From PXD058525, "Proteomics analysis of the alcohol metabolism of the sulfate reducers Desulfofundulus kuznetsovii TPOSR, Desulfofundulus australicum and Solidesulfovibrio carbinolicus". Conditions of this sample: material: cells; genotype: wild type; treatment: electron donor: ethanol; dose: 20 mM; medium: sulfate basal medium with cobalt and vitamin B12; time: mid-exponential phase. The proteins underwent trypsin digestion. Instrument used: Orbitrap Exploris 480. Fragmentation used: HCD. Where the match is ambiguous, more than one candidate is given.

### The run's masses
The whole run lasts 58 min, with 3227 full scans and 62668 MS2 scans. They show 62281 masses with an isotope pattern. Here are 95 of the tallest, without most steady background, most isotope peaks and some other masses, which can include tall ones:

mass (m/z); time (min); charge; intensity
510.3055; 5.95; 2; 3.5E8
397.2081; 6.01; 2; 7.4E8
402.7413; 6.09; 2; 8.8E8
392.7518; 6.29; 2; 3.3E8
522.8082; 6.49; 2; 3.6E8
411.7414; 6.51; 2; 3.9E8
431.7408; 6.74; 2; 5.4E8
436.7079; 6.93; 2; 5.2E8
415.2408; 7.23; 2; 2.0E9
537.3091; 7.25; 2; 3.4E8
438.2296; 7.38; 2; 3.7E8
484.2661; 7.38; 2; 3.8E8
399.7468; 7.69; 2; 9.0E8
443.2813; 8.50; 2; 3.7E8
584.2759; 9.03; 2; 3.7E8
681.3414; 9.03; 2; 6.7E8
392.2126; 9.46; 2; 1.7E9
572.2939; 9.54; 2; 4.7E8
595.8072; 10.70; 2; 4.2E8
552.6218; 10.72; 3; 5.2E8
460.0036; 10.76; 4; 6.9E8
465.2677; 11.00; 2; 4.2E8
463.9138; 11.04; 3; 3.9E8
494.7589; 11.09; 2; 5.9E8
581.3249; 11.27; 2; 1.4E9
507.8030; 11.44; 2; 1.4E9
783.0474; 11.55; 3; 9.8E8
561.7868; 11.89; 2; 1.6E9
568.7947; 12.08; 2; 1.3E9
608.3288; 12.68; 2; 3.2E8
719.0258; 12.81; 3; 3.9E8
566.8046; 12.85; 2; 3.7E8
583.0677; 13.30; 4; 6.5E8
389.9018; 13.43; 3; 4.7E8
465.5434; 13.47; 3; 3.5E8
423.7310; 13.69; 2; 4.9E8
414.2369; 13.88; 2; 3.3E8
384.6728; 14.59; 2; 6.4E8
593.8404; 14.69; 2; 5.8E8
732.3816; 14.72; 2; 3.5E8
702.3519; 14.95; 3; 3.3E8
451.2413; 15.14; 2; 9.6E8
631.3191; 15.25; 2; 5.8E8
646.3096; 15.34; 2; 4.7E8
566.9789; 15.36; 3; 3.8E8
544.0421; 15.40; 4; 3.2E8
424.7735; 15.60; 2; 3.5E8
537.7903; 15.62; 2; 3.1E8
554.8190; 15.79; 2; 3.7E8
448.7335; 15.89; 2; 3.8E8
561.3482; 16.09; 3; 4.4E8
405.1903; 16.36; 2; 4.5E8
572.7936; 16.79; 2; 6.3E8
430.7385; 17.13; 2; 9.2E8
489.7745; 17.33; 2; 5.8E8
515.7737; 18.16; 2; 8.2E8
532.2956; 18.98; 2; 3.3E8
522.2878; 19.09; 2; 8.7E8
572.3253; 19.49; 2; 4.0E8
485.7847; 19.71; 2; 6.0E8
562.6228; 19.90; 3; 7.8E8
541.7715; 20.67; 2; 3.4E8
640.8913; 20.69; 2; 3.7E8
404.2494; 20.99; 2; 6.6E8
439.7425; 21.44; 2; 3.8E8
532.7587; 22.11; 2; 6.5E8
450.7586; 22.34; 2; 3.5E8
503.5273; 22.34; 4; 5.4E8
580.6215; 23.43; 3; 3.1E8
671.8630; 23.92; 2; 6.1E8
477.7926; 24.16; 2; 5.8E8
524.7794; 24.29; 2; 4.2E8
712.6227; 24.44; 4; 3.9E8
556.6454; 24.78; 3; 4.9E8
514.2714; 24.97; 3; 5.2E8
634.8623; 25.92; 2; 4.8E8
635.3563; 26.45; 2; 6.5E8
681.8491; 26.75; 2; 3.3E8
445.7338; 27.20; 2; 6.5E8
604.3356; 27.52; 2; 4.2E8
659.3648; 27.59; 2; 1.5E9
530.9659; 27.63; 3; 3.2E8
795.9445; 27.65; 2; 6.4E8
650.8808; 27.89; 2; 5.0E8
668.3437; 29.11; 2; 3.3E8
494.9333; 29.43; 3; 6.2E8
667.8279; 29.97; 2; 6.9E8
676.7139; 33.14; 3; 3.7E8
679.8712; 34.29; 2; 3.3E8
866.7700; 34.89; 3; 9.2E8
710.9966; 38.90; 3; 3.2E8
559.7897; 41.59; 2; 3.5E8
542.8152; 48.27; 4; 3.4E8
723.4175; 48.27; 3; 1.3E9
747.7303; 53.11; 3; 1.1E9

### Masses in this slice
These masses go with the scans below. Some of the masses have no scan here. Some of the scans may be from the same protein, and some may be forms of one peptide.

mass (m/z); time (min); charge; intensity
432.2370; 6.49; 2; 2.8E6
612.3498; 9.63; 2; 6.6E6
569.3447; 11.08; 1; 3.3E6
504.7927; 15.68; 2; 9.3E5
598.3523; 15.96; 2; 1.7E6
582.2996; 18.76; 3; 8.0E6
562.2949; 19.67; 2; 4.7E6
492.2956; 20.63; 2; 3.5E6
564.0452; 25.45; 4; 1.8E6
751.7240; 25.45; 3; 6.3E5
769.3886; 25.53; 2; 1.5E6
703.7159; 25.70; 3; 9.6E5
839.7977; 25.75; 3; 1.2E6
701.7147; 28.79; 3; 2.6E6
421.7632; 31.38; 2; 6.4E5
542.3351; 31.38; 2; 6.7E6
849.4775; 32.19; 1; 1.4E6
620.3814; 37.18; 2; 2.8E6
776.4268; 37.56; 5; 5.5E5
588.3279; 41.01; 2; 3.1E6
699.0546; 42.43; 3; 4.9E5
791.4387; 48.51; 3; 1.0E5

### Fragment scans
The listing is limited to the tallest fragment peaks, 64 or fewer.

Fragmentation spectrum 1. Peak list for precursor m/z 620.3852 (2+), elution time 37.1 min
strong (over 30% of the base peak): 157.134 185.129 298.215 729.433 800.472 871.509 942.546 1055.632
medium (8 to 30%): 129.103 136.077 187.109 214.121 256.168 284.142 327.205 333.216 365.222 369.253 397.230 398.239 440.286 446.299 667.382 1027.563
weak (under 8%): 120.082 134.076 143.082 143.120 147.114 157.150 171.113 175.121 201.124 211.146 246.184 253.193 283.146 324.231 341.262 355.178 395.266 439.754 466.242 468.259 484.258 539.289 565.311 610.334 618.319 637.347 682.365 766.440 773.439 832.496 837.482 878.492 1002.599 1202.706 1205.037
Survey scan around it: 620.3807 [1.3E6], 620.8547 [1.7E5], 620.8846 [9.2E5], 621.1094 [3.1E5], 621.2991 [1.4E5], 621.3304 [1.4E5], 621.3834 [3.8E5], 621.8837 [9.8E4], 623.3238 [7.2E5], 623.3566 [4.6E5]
Suggested sequence: ALLAAAPWLSVK [probable, 90%]
Protein: SGNH/GDSL hydrolase family protein (C3Y92_10605, A0A4P6HKH5, Solidesulfovibrio carbinolicus)
Peaks accounted for: 147.114 [y1+]; 246.184 [y2+]; 333.216 [y3+]; 446.299 [y4+]; 729.433 [y6+]; 365.222 [y6++]; 800.472 [y7+]; 871.509 [y8+]; 942.546 [y9+]; 1055.632 [y10+]; 185.129 [b2+]; 298.215 [b3+]; 369.253 [b4+]; 440.286 [b5+]; 129.103 [y1-H2O+]; 157.134 [a2+]; 143.082 [internal-AA]; 187.109 [internal-SV]; 201.124 [internal-LS]; 214.121 [internal-AAA]; 256.168 [internal-LAA]; 284.142 [internal-PW]; 327.205 [internal-LAAA]; 355.178 [internal-APW]; 484.258 [internal-PWLS]

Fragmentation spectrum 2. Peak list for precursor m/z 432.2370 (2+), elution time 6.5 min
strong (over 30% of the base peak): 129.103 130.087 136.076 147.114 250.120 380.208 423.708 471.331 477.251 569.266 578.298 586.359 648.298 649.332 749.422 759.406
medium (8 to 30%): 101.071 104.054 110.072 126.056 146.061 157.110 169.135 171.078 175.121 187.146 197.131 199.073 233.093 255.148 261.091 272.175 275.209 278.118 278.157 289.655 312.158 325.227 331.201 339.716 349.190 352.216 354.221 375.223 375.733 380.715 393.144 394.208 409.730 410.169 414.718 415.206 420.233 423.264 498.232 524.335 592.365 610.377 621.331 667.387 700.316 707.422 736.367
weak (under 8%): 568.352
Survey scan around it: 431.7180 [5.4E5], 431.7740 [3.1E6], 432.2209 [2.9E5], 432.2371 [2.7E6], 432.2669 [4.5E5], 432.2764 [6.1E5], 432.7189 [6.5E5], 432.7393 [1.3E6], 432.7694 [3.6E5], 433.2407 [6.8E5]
Suggested sequence: NYDPVKK [favoured, 80%]; alternatively other [outside chance, 20%]
Protein: SGNH/GDSL hydrolase family protein (C3Y92_10605, A0A4P6HKH5, Solidesulfovibrio carbinolicus), if the peptide is right
Peaks accounted for: 147.114 [y1+]; 275.209 [y2+]; 471.331 [y4+]; 586.359 [y5+]; 749.422 [y6+]; 278.118 [b2+]; 393.144 [b3+]; 129.103 [y1-H2O+]; 130.087 [y1-NH3+]; 568.352 [y5-H2O+]; 261.091 [b2-NH3+]; 250.120 [a2+]; 312.158 [internal-DPV]; 325.227 [internal-PVK]; 136.076 [imm(Y)]

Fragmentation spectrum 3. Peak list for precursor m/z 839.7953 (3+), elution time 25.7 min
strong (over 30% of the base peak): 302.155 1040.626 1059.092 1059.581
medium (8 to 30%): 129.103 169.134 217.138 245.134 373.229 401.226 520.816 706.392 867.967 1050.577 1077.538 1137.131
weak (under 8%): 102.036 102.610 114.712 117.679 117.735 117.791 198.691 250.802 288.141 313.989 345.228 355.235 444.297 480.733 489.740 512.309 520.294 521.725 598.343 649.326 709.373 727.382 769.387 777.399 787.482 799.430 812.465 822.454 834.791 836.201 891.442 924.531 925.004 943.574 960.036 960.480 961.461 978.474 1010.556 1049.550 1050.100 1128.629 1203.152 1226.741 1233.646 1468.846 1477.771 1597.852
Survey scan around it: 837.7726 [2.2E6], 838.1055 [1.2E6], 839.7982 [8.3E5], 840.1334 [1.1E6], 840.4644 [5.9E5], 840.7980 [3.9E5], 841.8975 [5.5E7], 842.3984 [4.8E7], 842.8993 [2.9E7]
Suggested sequence: LMGVPTAIHEQNSVPGVTNKVLGR [secure, 99%]
Protein: UDP-N-acetylglucosamine--N-acetylmuramyl-(pentapeptide) pyrophosphoryl-undecaprenol N-acetylglucosamine transferase (murG, A0A4P6HJB8, Solidesulfovibrio carbinolicus)
Peaks accounted for: 345.228 [y3+]; 444.297 [y4+]; 787.482 [y7+]; 943.574 [y9+]; 1040.626 [y10+]; 520.816 [y10++]; 1226.741 [y12+]; 1468.846 [y14+]; 1597.852 [y15+]; 799.430 [y15++]; 867.967 [y16++]; 924.531 [y17++]; 960.036 [y18++]; 1010.556 [y19++]; 1059.092 [y20++]; 1137.131 [y22++]; 245.134 [b2+]; 302.155 [b3+]; 401.226 [b4+]; 1049.550 [b10+]; 1477.771 [b14+]; 512.309 [y10-NH3++]; 1050.577 [y20-NH3++]; 1128.629 [y22-NH3++]; 217.138 [a2+]; 373.229 [a4+]; 288.141 [internal-MGV]; 520.294 [internal-PTAIH]

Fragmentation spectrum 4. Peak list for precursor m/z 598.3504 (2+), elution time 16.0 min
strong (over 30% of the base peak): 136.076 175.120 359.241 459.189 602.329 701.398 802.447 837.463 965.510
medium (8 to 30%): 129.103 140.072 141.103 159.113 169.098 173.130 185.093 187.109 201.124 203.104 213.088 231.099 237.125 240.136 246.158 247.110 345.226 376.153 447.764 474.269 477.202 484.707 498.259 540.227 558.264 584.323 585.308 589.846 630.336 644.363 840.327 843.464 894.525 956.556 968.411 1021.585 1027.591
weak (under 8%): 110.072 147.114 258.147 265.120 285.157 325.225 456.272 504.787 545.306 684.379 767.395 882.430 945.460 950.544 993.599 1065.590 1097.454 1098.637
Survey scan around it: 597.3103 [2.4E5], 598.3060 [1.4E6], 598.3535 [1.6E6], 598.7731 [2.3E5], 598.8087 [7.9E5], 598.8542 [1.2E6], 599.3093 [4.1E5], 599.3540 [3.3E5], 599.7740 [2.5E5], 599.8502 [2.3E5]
Suggested sequence: LGNPIRADIAR [secure, 99%]
Protein: UDP-N-acetylglucosamine--N-acetylmuramyl-(pentapeptide) pyrophosphoryl-undecaprenol N-acetylglucosamine transferase (murG, A0A4P6HJB8, Solidesulfovibrio carbinolicus)
Peaks accounted for: 175.120 [y1+]; 246.158 [y2+]; 359.241 [y3+]; 474.269 [y4+]; 545.306 [y5+]; 456.272 [y8++]; 285.157 [b3+]; 837.463 [b8+]; 950.544 [b9+]; 1021.585 [b10+]; 684.379 [y6-NH3+]; 894.525 [y8-NH3+]; 447.764 [y8-NH3++]; 504.787 [y9-NH3++]; 1065.590 [y10-NH3+]
Likely interfering peptide: ETYTVQEVAR (2+, m/z 598.31): 231.099 [b2+]; 345.226 [y3+]; 602.329 [y5+]; 701.398 [y6+]; 802.447 [y7+]; 965.510 [y8+]

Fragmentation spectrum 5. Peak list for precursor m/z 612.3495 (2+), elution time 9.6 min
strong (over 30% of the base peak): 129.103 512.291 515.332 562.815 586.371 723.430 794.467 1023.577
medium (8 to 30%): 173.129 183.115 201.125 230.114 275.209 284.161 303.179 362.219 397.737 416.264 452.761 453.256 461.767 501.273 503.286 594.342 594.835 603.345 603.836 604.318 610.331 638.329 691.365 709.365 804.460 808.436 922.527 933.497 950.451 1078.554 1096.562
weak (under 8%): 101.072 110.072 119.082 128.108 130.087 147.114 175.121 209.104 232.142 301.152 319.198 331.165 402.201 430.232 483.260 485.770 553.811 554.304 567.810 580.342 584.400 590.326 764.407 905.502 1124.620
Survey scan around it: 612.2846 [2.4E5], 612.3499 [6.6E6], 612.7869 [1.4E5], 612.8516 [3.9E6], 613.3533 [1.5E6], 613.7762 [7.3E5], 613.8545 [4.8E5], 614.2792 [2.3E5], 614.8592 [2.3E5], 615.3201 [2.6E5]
Suggested sequence: VTTQAHAVLAGR [secure, 99%]
Protein: UDP-N-acetylglucosamine--N-acetylmuramyl-(pentapeptide) pyrophosphoryl-undecaprenol N-acetylglucosamine transferase (murG, A0A4P6HJB8, Solidesulfovibrio carbinolicus)
Peaks accounted for: 175.121 [y1+]; 232.142 [y2+]; 303.179 [y3+]; 416.264 [y4+]; 515.332 [y5+]; 586.371 [y6+]; 723.430 [y7+]; 362.219 [y7++]; 794.467 [y8+]; 397.737 [y8++]; 922.527 [y9+]; 461.767 [y9++]; 1023.577 [y10+]; 512.291 [y10++]; 1124.620 [y11+]; 562.815 [y11++]; 201.125 [b2+]; 430.232 [b4+]; 501.273 [b5+]; 638.329 [b6+]; 709.365 [b7+]; 808.436 [b8+]; 905.502 [y9-NH3+]; 453.256 [y9-NH3++]; 503.286 [y10-H2O++]; 553.811 [y11-H2O++]; 554.304 [y11-NH3++]; 183.115 [b2-H2O+]; 284.161 [b3-H2O+]; 483.260 [b5-H2O+]; 173.129 [a2+]; 610.331 [a6+]; 603.345 [prec-H2O++]; 603.836 [prec-NH3++]; 209.104 [internal-AH]; 230.114 [internal-TQ]; 301.152 [internal-TQA]; 331.165 [internal-TTQ]; 402.201 [internal-TTQA]; 101.072 [imm(Q)]; 110.072 [imm(H)]

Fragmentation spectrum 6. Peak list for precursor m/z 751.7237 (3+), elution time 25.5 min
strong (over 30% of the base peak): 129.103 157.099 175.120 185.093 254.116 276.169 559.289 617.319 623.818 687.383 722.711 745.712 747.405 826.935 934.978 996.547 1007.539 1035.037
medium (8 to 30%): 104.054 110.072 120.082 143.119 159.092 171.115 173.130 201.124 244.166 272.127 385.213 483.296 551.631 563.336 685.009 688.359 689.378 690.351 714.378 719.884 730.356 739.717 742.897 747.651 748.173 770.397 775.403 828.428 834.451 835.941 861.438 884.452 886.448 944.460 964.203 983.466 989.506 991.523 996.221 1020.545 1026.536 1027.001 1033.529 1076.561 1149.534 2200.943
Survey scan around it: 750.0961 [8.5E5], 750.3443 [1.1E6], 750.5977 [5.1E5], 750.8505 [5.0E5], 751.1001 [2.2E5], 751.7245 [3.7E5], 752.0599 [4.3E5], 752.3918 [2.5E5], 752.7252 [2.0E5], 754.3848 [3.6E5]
Suggested sequence: SPSLTDLRHPEWFKGPETR [secure, 99%]
Protein: SGNH/GDSL hydrolase family protein (C3Y92_10605, A0A4P6HKH5, Solidesulfovibrio carbinolicus)
Peaks accounted for: 175.120 [y1+]; 276.169 [y2+]; 559.289 [y5+]; 687.383 [y6+]; 834.451 [y7+]; 1020.545 [y8+]; 623.818 [y10++]; 770.397 [y12++]; 826.935 [y13++]; 884.452 [y14++]; 934.978 [y15++]; 991.523 [y16++]; 1035.037 [y17++]; 722.711 [y18+++]; 185.093 [b2+]; 272.127 [b3+]; 385.213 [b4+]; 714.378 [b7+]; 1007.539 [b9+]; 617.319 [b11++]; 989.506 [b17++]; 1026.536 [y17-NH3++]; 254.116 [b3-H2O+]; 157.099 [a2+]; 745.712 [prec-H2O+++]; 173.130 [internal-SL-CO]; 201.124 [internal-SL]; 110.072 [imm(H)]; 120.082 [imm(F)]; 159.092 [imm(W)]

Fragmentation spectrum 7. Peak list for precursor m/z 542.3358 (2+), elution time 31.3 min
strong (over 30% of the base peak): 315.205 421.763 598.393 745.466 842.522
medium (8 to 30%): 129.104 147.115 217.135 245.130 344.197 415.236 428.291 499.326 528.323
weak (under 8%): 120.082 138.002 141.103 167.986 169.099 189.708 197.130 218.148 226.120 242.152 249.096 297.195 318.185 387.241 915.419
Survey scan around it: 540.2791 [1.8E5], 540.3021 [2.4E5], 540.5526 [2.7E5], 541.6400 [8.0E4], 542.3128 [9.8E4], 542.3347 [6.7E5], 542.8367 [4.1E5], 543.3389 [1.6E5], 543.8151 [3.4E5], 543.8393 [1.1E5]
Suggested sequence: AGLPFVALPAK [secure, 99%]
Protein: UDP-N-acetylglucosamine--N-acetylmuramyl-(pentapeptide) pyrophosphoryl-undecaprenol N-acetylglucosamine transferase (murG, A0A4P6HJB8, Solidesulfovibrio carbinolicus)
Peaks accounted for: 147.115 [y1+]; 218.148 [y2+]; 315.205 [y3+]; 428.291 [y4+]; 499.326 [y5+]; 598.393 [y6+]; 745.466 [y7+]; 842.522 [y8+]; 421.763 [y8++]; 242.152 [b3+]; 129.104 [y1-H2O+]; 297.195 [y3-H2O+]; 141.103 [internal-PA-CO]; 169.099 [internal-PA]; 217.135 [internal-PF-CO]; 245.130 [internal-PF]; 318.185 [internal-FVA]; 344.197 [internal-PFV]; 415.236 [internal-GLPF]; 528.323 [internal-PFVAL]; 120.082 [imm(F)]

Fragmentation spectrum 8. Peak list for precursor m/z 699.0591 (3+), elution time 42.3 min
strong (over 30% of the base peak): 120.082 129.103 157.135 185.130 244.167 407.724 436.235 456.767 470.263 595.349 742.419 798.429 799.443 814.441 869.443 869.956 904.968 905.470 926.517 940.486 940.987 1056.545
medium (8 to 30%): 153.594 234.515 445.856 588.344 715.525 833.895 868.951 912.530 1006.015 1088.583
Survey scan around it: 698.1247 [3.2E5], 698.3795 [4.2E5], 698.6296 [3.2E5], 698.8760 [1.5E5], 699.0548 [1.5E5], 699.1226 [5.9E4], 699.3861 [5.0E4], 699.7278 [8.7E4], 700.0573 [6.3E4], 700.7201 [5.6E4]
Suggested sequence: LAPGLDVLFIGGAGPEGELAAK [probable, 90%]
Protein: UDP-N-acetylglucosamine--N-acetylmuramyl-(pentapeptide) pyrophosphoryl-undecaprenol N-acetylglucosamine transferase (murG, A0A4P6HJB8, Solidesulfovibrio carbinolicus)
Peaks accounted for: 588.344 [y6+]; 814.441 [y8+]; 407.724 [y8++]; 436.235 [y9++]; 1056.545 [y12+]; 185.130 [b2+]; 129.103 [y1-H2O+]; 157.135 [a2+]; 595.349 [internal-PGLDVL]; 120.082 [imm(F)]

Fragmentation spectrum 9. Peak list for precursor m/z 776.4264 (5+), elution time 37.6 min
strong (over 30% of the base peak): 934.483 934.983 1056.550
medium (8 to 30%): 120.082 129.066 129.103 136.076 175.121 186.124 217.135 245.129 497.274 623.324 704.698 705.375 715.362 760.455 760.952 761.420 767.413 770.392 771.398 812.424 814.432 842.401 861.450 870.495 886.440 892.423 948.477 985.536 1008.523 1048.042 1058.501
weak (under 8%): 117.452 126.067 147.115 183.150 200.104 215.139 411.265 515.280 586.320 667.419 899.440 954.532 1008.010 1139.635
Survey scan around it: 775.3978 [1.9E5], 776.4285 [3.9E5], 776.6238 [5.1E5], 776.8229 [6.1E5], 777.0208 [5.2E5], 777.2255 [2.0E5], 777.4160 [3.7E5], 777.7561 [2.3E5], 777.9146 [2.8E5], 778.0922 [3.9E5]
Suggested sequence: AGATTLAEVTAAGKPSLLIPFPFATHDHQTVNAAFLAK selected as M+1 [probable, 90%]
Protein: UDP-N-acetylglucosamine--N-acetylmuramyl-(pentapeptide) pyrophosphoryl-undecaprenol N-acetylglucosamine transferase (murG, A0A4P6HJB8, Solidesulfovibrio carbinolicus)
Peaks accounted for: 147.115 [y1+]; 812.424 [y15++]; 934.483 [y17++]; 623.324 [y17+++]; 1008.010 [y18++]; 1056.550 [y19++]; 704.698 [y19+++]; 129.066 [b2+]; 200.104 [b3+]; 515.280 [b6+]; 586.320 [b7+]; 715.362 [b8+]; 814.432 [b9+]; 129.103 [y1-H2O+]; 1048.042 [y19-NH3++]; 497.274 [b6-H2O+]; 705.375 [b16-NH3++]; 761.420 [b17-H2O++]; 186.124 [internal-GK]; 215.139 [internal-TL]; 217.135 [internal-PF-CO]; 245.129 [internal-PF]; 411.265 [internal-PSLL]; 120.082 [imm(F)]; 934.983 [y17++ 13C]

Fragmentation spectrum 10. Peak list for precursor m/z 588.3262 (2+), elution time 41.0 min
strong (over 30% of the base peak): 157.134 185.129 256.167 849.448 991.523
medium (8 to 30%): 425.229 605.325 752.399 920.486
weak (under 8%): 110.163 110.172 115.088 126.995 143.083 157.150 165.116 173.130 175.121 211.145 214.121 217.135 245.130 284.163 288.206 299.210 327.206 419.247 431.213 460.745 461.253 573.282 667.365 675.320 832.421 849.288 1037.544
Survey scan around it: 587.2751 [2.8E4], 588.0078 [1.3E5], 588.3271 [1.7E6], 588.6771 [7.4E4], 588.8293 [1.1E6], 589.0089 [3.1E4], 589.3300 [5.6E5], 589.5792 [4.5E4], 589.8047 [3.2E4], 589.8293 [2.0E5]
Suggested sequence: ALAAPFWMLR [secure, 99%]
Protein: UDP-N-acetylglucosamine--N-acetylmuramyl-(pentapeptide) pyrophosphoryl-undecaprenol N-acetylglucosamine transferase (murG, A0A4P6HJB8, Solidesulfovibrio carbinolicus)
Peaks accounted for: 175.121 [y1+]; 288.206 [y2+]; 419.247 [y3+]; 605.325 [y4+]; 752.399 [y5+]; 849.448 [y6+]; 425.229 [y6++]; 920.486 [y7+]; 460.745 [y7++]; 991.523 [y8+]; 185.129 [b2+]; 256.167 [b3+]; 327.206 [b4+]; 832.421 [y6-NH3+]; 157.134 [a2+]; 299.210 [a4+]; 115.088 [internal-AA-CO]; 143.083 [internal-AA]; 217.135 [internal-PF-CO]; 245.130 [internal-PF]; 431.213 [internal-PFW]

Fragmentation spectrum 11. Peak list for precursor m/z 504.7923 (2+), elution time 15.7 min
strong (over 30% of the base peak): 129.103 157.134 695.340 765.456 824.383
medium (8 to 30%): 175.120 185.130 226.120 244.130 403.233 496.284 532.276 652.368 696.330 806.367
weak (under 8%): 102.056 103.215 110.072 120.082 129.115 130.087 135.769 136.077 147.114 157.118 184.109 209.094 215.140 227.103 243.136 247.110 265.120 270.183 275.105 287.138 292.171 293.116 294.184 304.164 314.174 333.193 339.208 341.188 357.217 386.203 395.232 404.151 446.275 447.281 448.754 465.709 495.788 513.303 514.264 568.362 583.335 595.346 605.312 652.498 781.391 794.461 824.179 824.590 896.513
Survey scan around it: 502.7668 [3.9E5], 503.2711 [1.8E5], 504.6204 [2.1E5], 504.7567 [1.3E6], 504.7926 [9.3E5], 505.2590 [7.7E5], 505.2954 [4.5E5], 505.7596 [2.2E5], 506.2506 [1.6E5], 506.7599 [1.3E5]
Suggested sequence: DKLGVTTFK [secure, 99%]
Protein: SGNH/GDSL hydrolase family protein (C3Y92_10605, A0A4P6HKH5, Solidesulfovibrio carbinolicus)
Peaks accounted for: 147.114 [y1+]; 294.184 [y2+]; 395.232 [y3+]; 496.284 [y4+]; 595.346 [y5+]; 652.368 [y6+]; 765.456 [y7+]; 447.281 [y8++]; 244.130 [b2+]; 357.217 [b3+]; 513.303 [b5+]; 129.103 [y1-H2O+]; 130.087 [y1-NH3+]; 226.120 [b2-H2O+]; 227.103 [b2-NH3+]; 339.208 [b3-H2O+]; 495.788 [prec-H2O++]; 270.183 [internal-LGV]; 120.082 [imm(F)]
Likely interfering peptide: AIEYEVER (2+, m/z 504.76): 175.120 [y1+]; 185.130 [b2+]; 304.164 [y2+]; 314.174 [b3+]; 403.233 [y3+]; 532.276 [y4+]; 695.340 [y5+]; 824.383 [y6+]

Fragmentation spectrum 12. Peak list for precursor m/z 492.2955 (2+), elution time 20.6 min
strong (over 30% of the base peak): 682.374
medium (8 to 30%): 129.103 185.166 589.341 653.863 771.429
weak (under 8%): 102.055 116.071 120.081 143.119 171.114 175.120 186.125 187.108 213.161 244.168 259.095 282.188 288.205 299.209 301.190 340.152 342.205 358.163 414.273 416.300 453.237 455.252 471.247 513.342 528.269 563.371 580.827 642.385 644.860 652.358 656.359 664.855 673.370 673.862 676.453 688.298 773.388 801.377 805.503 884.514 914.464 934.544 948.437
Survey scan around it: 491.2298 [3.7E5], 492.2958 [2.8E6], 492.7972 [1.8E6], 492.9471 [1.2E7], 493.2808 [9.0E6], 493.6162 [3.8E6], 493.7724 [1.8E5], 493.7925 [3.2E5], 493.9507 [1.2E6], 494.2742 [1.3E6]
Suggested sequence: VIEEVLGKP [secure, 99%]
Protein: SGNH/GDSL hydrolase family protein (C3Y92_10605, A0A4P6HKH5, Solidesulfovibrio carbinolicus)
Peaks accounted for: 116.071 [y1+]; 244.168 [y2+]; 301.190 [y3+]; 414.273 [y4+]; 513.342 [y5+]; 642.385 [y6+]; 771.429 [y7+]; 884.514 [y8+]; 213.161 [b2+]; 342.205 [b3+]; 471.247 [b4+]; 453.237 [b4-H2O+]; 185.166 [a2+]; 102.055 [imm(E)]
Likely interfering peptide: LGESREELFKLR (3+, m/z 492.95): 171.114 [b2+]; 175.120 [y1+]; 288.205 [y2+]; 416.300 [y3+]; 563.371 [y4+]; 676.453 [y5+]; 801.377 [b7+]; 805.503 [y6+]; 914.464 [b8+]; 934.544 [y7+]

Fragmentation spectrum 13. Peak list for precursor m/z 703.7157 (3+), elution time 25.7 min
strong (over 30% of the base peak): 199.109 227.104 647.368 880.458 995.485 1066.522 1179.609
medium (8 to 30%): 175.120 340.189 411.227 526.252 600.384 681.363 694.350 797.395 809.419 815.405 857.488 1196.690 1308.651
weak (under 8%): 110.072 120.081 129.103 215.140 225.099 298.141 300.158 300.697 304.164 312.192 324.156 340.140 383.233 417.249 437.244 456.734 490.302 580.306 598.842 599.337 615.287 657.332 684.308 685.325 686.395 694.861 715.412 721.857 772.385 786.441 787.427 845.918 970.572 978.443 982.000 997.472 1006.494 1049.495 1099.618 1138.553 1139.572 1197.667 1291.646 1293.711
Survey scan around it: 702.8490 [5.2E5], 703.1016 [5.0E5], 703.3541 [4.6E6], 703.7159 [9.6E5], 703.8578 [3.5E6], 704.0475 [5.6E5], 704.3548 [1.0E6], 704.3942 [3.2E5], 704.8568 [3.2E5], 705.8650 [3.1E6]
Suggested sequence: HSYNLSLPPEIAADPTKVR selected as M+1 [secure, 99%]
Protein: SGNH/GDSL hydrolase family protein (C3Y92_10605, A0A4P6HKH5, Solidesulfovibrio carbinolicus)
Peaks accounted for: 175.120 [y1+]; 600.384 [y5+]; 300.697 [y5++]; 715.412 [y6+]; 786.441 [y7+]; 857.488 [y8+]; 970.572 [y9+]; 1099.618 [y10+]; 598.842 [y11++]; 1293.711 [y12+]; 647.368 [y12++]; 225.099 [b2+]; 615.287 [b5+]; 815.405 [b7+]; 456.734 [b8++]; 1138.553 [b10+]; 684.308 [b6-H2O+]; 797.395 [b7-H2O+]; 324.156 [internal-PPE]; 340.189 [internal-PEI]; 411.227 [internal-PEIA]; 437.244 [internal-LPPE]; 110.072 [imm(H)]

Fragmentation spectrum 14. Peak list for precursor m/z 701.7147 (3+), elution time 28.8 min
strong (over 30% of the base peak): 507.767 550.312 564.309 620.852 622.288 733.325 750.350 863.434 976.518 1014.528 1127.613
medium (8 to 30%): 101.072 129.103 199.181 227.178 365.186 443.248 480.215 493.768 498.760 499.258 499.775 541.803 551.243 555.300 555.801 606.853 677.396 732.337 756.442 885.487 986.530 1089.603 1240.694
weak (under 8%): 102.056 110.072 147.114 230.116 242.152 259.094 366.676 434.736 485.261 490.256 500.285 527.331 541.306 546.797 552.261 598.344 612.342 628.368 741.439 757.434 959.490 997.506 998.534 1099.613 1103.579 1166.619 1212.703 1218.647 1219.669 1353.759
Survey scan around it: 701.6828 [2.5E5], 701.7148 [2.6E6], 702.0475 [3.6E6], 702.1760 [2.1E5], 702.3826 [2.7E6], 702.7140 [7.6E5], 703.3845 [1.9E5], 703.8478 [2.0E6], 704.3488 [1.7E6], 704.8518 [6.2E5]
Suggested sequence: KRELTQEEIILQAADSMK [secure, 99%]
Protein: SGNH/GDSL hydrolase family protein (C3Y92_10605, A0A4P6HKH5, Solidesulfovibrio carbinolicus)
Peaks accounted for: 147.114 [y1+]; 365.186 [y3+]; 480.215 [y4+]; 622.288 [y6+]; 750.350 [y7+]; 863.434 [y8+]; 976.518 [y9+]; 1089.603 [y10+]; 1218.647 [y11+]; 527.331 [b4+]; 756.442 [b6+]; 885.487 [b7+]; 443.248 [b7++]; 1014.528 [b8+]; 507.767 [b8++]; 1127.613 [b9+]; 564.309 [b9++]; 1240.694 [b10+]; 620.852 [b10++]; 677.396 [b11++]; 129.103 [y1-H2O+]; 732.337 [y7-H2O+]; 733.325 [y7-NH3+]; 366.676 [y7-H2O++]; 959.490 [y9-NH3+]; 434.736 [b7-NH3++]; 997.506 [b8-NH3+]; 498.760 [b8-H2O++]; 499.258 [b8-NH3++]; 555.300 [b9-H2O++]; 555.801 [b9-NH3++]; 612.342 [b10-NH3++]; 986.530 [a8+]; 1099.613 [a9+]; 1212.703 [a10+]; 199.181 [internal-II-CO]; 227.178 [internal-II]; 230.116 [internal-TQ]; 242.152 [internal-LQ]; 259.094 [internal-EE]; 485.261 [internal-EEII]; 500.285 [internal-RELT]; 101.072 [imm(Q)]; 102.056 [imm(E)]

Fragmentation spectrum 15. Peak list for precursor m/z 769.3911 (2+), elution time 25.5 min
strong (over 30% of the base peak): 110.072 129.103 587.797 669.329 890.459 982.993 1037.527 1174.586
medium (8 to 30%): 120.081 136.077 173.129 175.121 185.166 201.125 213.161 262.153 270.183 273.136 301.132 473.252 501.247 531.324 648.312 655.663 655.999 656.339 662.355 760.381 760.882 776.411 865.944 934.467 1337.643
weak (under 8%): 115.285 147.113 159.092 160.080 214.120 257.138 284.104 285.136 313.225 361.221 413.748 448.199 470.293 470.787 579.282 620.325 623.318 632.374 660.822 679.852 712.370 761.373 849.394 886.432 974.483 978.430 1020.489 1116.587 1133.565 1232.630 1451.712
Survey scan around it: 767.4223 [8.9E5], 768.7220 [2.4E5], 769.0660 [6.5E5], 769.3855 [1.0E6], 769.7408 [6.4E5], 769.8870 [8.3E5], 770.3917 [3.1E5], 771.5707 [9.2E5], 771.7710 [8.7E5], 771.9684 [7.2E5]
Suggested sequence: SIYHFNNMGLVSR [secure, 99%]
Protein: SGNH/GDSL hydrolase family protein (C3Y92_10605, A0A4P6HKH5, Solidesulfovibrio carbinolicus)
Peaks accounted for: 175.121 [y1+]; 262.153 [y2+]; 361.221 [y3+]; 531.324 [y5+]; 776.411 [y7+]; 890.459 [y8+]; 1037.527 [y9+]; 1174.586 [y10+]; 587.797 [y10++]; 1337.643 [y11+]; 669.329 [y11++]; 201.125 [b2+]; 501.247 [b4+]; 648.312 [b5+]; 1020.489 [y9-NH3+]; 579.282 [y10-NH3++]; 660.822 [y11-NH3++]; 173.129 [a2+]; 473.252 [a4+]; 620.325 [a5+]; 760.381 [prec-H2O++]; 760.882 [prec-NH3++]; 185.166 [internal-LV-CO]; 213.161 [internal-LV]; 270.183 [internal-GLV]; 273.136 [internal-YH-CO]; 285.136 [internal-HF]; 301.132 [internal-YH]; 448.199 [internal-YHF]; 110.072 [imm(H)]; 120.081 [imm(F)]; 136.077 [imm(Y)]

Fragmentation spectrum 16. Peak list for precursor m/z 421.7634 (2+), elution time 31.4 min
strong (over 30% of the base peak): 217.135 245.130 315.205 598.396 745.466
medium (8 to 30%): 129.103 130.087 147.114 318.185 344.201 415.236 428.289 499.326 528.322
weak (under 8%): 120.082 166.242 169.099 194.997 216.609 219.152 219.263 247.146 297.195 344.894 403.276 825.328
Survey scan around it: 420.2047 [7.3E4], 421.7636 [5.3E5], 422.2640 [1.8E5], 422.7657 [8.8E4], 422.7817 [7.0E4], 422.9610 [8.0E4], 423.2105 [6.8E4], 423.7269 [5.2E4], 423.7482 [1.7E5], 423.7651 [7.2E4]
Compared with scan 7, the neutral mass is about 241.14 Da lighter. The two peak together, so the shorter may have broken off the longer in the ion source. Shared peaks include scan 7's y1+, y3+, y4+, y5+, y6+ and y7+.
Suggested sequence: PFVALPAK [secure, 99%]
Protein: UDP-N-acetylglucosamine--N-acetylmuramyl-(pentapeptide) pyrophosphoryl-undecaprenol N-acetylglucosamine transferase (murG, A0A4P6HJB8, Solidesulfovibrio carbinolicus)
Peaks accounted for: 147.114 [y1+]; 315.205 [y3+]; 428.289 [y4+]; 499.326 [y5+]; 598.396 [y6+]; 745.466 [y7+]; 245.130 [b2+]; 344.201 [b3+]; 415.236 [b4+]; 528.322 [b5+]; 129.103 [y1-H2O+]; 130.087 [y1-NH3+]; 297.195 [y3-H2O+]; 217.135 [a2+]; 169.099 [internal-PA]; 219.152 [internal-FV-CO]; 247.146 [internal-FV]; 318.185 [internal-FVA]; 120.082 [imm(F)]

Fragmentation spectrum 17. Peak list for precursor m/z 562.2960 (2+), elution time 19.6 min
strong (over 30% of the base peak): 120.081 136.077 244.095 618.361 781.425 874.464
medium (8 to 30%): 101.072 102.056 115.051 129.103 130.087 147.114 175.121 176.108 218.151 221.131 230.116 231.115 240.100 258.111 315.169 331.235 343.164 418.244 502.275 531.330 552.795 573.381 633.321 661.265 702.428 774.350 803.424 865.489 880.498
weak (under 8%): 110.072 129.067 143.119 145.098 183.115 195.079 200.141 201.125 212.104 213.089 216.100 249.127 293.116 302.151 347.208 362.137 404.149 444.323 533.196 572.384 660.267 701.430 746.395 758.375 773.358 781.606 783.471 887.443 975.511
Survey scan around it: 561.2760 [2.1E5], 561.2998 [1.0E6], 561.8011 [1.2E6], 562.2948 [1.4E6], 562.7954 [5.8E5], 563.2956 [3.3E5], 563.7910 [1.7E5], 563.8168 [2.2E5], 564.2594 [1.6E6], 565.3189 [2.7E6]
Suggested sequence: GGEVYSLATAR [secure, 99%]
Protein: SGNH/GDSL hydrolase family protein (C3Y92_10605, A0A4P6HKH5, Solidesulfovibrio carbinolicus)
Peaks accounted for: 175.121 [y1+]; 347.208 [y3+]; 418.244 [y4+]; 531.330 [y5+]; 618.361 [y6+]; 781.425 [y7+]; 880.498 [y8+]; 115.051 [b2+]; 244.095 [b3+]; 343.164 [b4+]; 216.100 [a3+]; 315.169 [a4+]; 102.056 [imm(E)]; 136.077 [imm(Y)]
Likely interfering peptide: QEYEQLIAK (2+, m/z 561.30): 147.114 [y1+]; 218.151 [y2+]; 258.111 [b2+]; 331.235 [y3+]; 444.323 [y4+]; 572.384 [y5+]; 701.430 [y6+]

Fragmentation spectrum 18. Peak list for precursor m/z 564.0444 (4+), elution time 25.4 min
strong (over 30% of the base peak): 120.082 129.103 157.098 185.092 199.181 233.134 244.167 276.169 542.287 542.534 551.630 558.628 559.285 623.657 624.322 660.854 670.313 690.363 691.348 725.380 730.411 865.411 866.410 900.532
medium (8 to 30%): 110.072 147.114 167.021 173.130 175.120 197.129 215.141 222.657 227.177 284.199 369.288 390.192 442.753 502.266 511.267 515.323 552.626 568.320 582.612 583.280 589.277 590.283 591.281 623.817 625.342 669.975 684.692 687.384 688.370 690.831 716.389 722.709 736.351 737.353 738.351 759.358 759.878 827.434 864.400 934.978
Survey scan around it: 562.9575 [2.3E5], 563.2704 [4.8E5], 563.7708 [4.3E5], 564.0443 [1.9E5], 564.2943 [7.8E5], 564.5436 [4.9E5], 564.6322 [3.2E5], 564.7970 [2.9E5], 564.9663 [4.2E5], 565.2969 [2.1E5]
Same neutral mass as scan 6, at another charge and at about the same time. Shared peaks include scan 6's b2+, y1+, y2+, y5+, y6+, y10++, y15++ and y18+++.
Suggested sequence: SPSLTDLRHPEWFKGPETR [secure, 99%]
Protein: SGNH/GDSL hydrolase family protein (C3Y92_10605, A0A4P6HKH5, Solidesulfovibrio carbinolicus)
Peaks accounted for: 175.120 [y1+]; 276.169 [y2+]; 502.266 [y4+]; 559.285 [y5+]; 687.384 [y6+]; 623.817 [y10++]; 551.630 [y13+++]; 934.978 [y15++]; 623.657 [y15+++]; 690.363 [y17+++]; 722.709 [y18+++]; 542.287 [y18++++]; 185.092 [b2+]; 583.280 [b6-H2O+]; 157.098 [a2+]; 110.072 [imm(H)]; 120.082 [imm(F)]; 542.534 [y18++++ 13C]

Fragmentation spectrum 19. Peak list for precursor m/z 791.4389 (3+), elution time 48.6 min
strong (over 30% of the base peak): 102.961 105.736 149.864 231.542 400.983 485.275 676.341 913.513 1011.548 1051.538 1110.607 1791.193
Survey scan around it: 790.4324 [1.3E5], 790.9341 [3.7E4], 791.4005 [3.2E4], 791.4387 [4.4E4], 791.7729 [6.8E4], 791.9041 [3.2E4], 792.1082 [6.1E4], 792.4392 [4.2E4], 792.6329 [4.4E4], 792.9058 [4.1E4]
Suggested sequence: IAQKLNPDMVIVNFIAADFPR [uncertain, 45%]; alternatively other [uncertain, 55%]
Protein: SGNH/GDSL hydrolase family protein (C3Y92_10605, A0A4P6HKH5, Solidesulfovibrio carbinolicus), if the peptide is right
Peaks accounted for: 676.341 [y6+]; 1011.548 [b9+]; 1110.607 [b10+]

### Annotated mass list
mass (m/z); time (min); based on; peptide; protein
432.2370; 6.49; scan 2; NYDPVKK (uncertain); SGNH/GDSL hydrolase family protein (A0A4P6HKH5), if the peptide is right
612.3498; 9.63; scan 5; VTTQAHAVLAGR; murG
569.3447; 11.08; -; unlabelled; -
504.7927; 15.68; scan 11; DKLGVTTFK; SGNH/GDSL hydrolase family protein (A0A4P6HKH5)
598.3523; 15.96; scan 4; LGNPIRADIAR; murG
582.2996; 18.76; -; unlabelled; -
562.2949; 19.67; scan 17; GGEVYSLATAR; SGNH/GDSL hydrolase family protein (A0A4P6HKH5)
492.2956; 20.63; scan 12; VIEEVLGKP; SGNH/GDSL hydrolase family protein (A0A4P6HKH5)
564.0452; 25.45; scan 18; SPSLTDLRHPEWFKGPETR; SGNH/GDSL hydrolase family protein (A0A4P6HKH5)
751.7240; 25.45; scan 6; SPSLTDLRHPEWFKGPETR; SGNH/GDSL hydrolase family protein (A0A4P6HKH5)
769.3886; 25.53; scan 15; SIYHFNNMGLVSR; SGNH/GDSL hydrolase family protein (A0A4P6HKH5)
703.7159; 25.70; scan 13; HSYNLSLPPEIAADPTKVR selected as M+1; SGNH/GDSL hydrolase family protein (A0A4P6HKH5)
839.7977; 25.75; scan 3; LMGVPTAIHEQNSVPGVTNKVLGR; murG
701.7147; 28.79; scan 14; KRELTQEEIILQAADSMK; SGNH/GDSL hydrolase family protein (A0A4P6HKH5)
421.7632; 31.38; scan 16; PFVALPAK; murG
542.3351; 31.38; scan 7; AGLPFVALPAK; murG
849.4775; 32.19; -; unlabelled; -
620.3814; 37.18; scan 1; ALLAAAPWLSVK; SGNH/GDSL hydrolase family protein (A0A4P6HKH5)
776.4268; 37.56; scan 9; AGATTLAEVTAAGKPSLLIPFPFATHDHQTVNAAFLAK selected as M+1; murG
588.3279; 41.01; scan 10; ALAAPFWMLR; murG
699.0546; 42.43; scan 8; LAPGLDVLFIGGAGPEGELAAK; murG
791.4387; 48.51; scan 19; IAQKLNPDMVIVNFIAADFPR (only a guess); SGNH/GDSL hydrolase family protein (A0A4P6HKH5), if the peptide is right

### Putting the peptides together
- Scans 1, 6, 11, 12, 13, 14, 15, 17 and 18: 8 peptides of SGNH/GDSL hydrolase family protein (C3Y92_10605, A0A4P6HKH5, Solidesulfovibrio carbinolicus). These scans cover residues 83-95, 142-150, 246-264, 295-331, 364-375 and 406-425 of its 425 residues. Scans 2 and 19 may belong here too.
- Scans 3, 4, 5, 7, 8, 9, 10 and 16: 8 peptides of UDP-N-acetylglucosamine--N-acetylmuramyl-(pentapeptide) pyrophosphoryl-undecaprenol N-acetylglucosamine transferase (murG, A0A4P6HJB8, Solidesulfovibrio carbinolicus). These scans cover residues 28-60, 69-78, 112-135, 159-169, 224-235 and 267-304 of its 368 residues.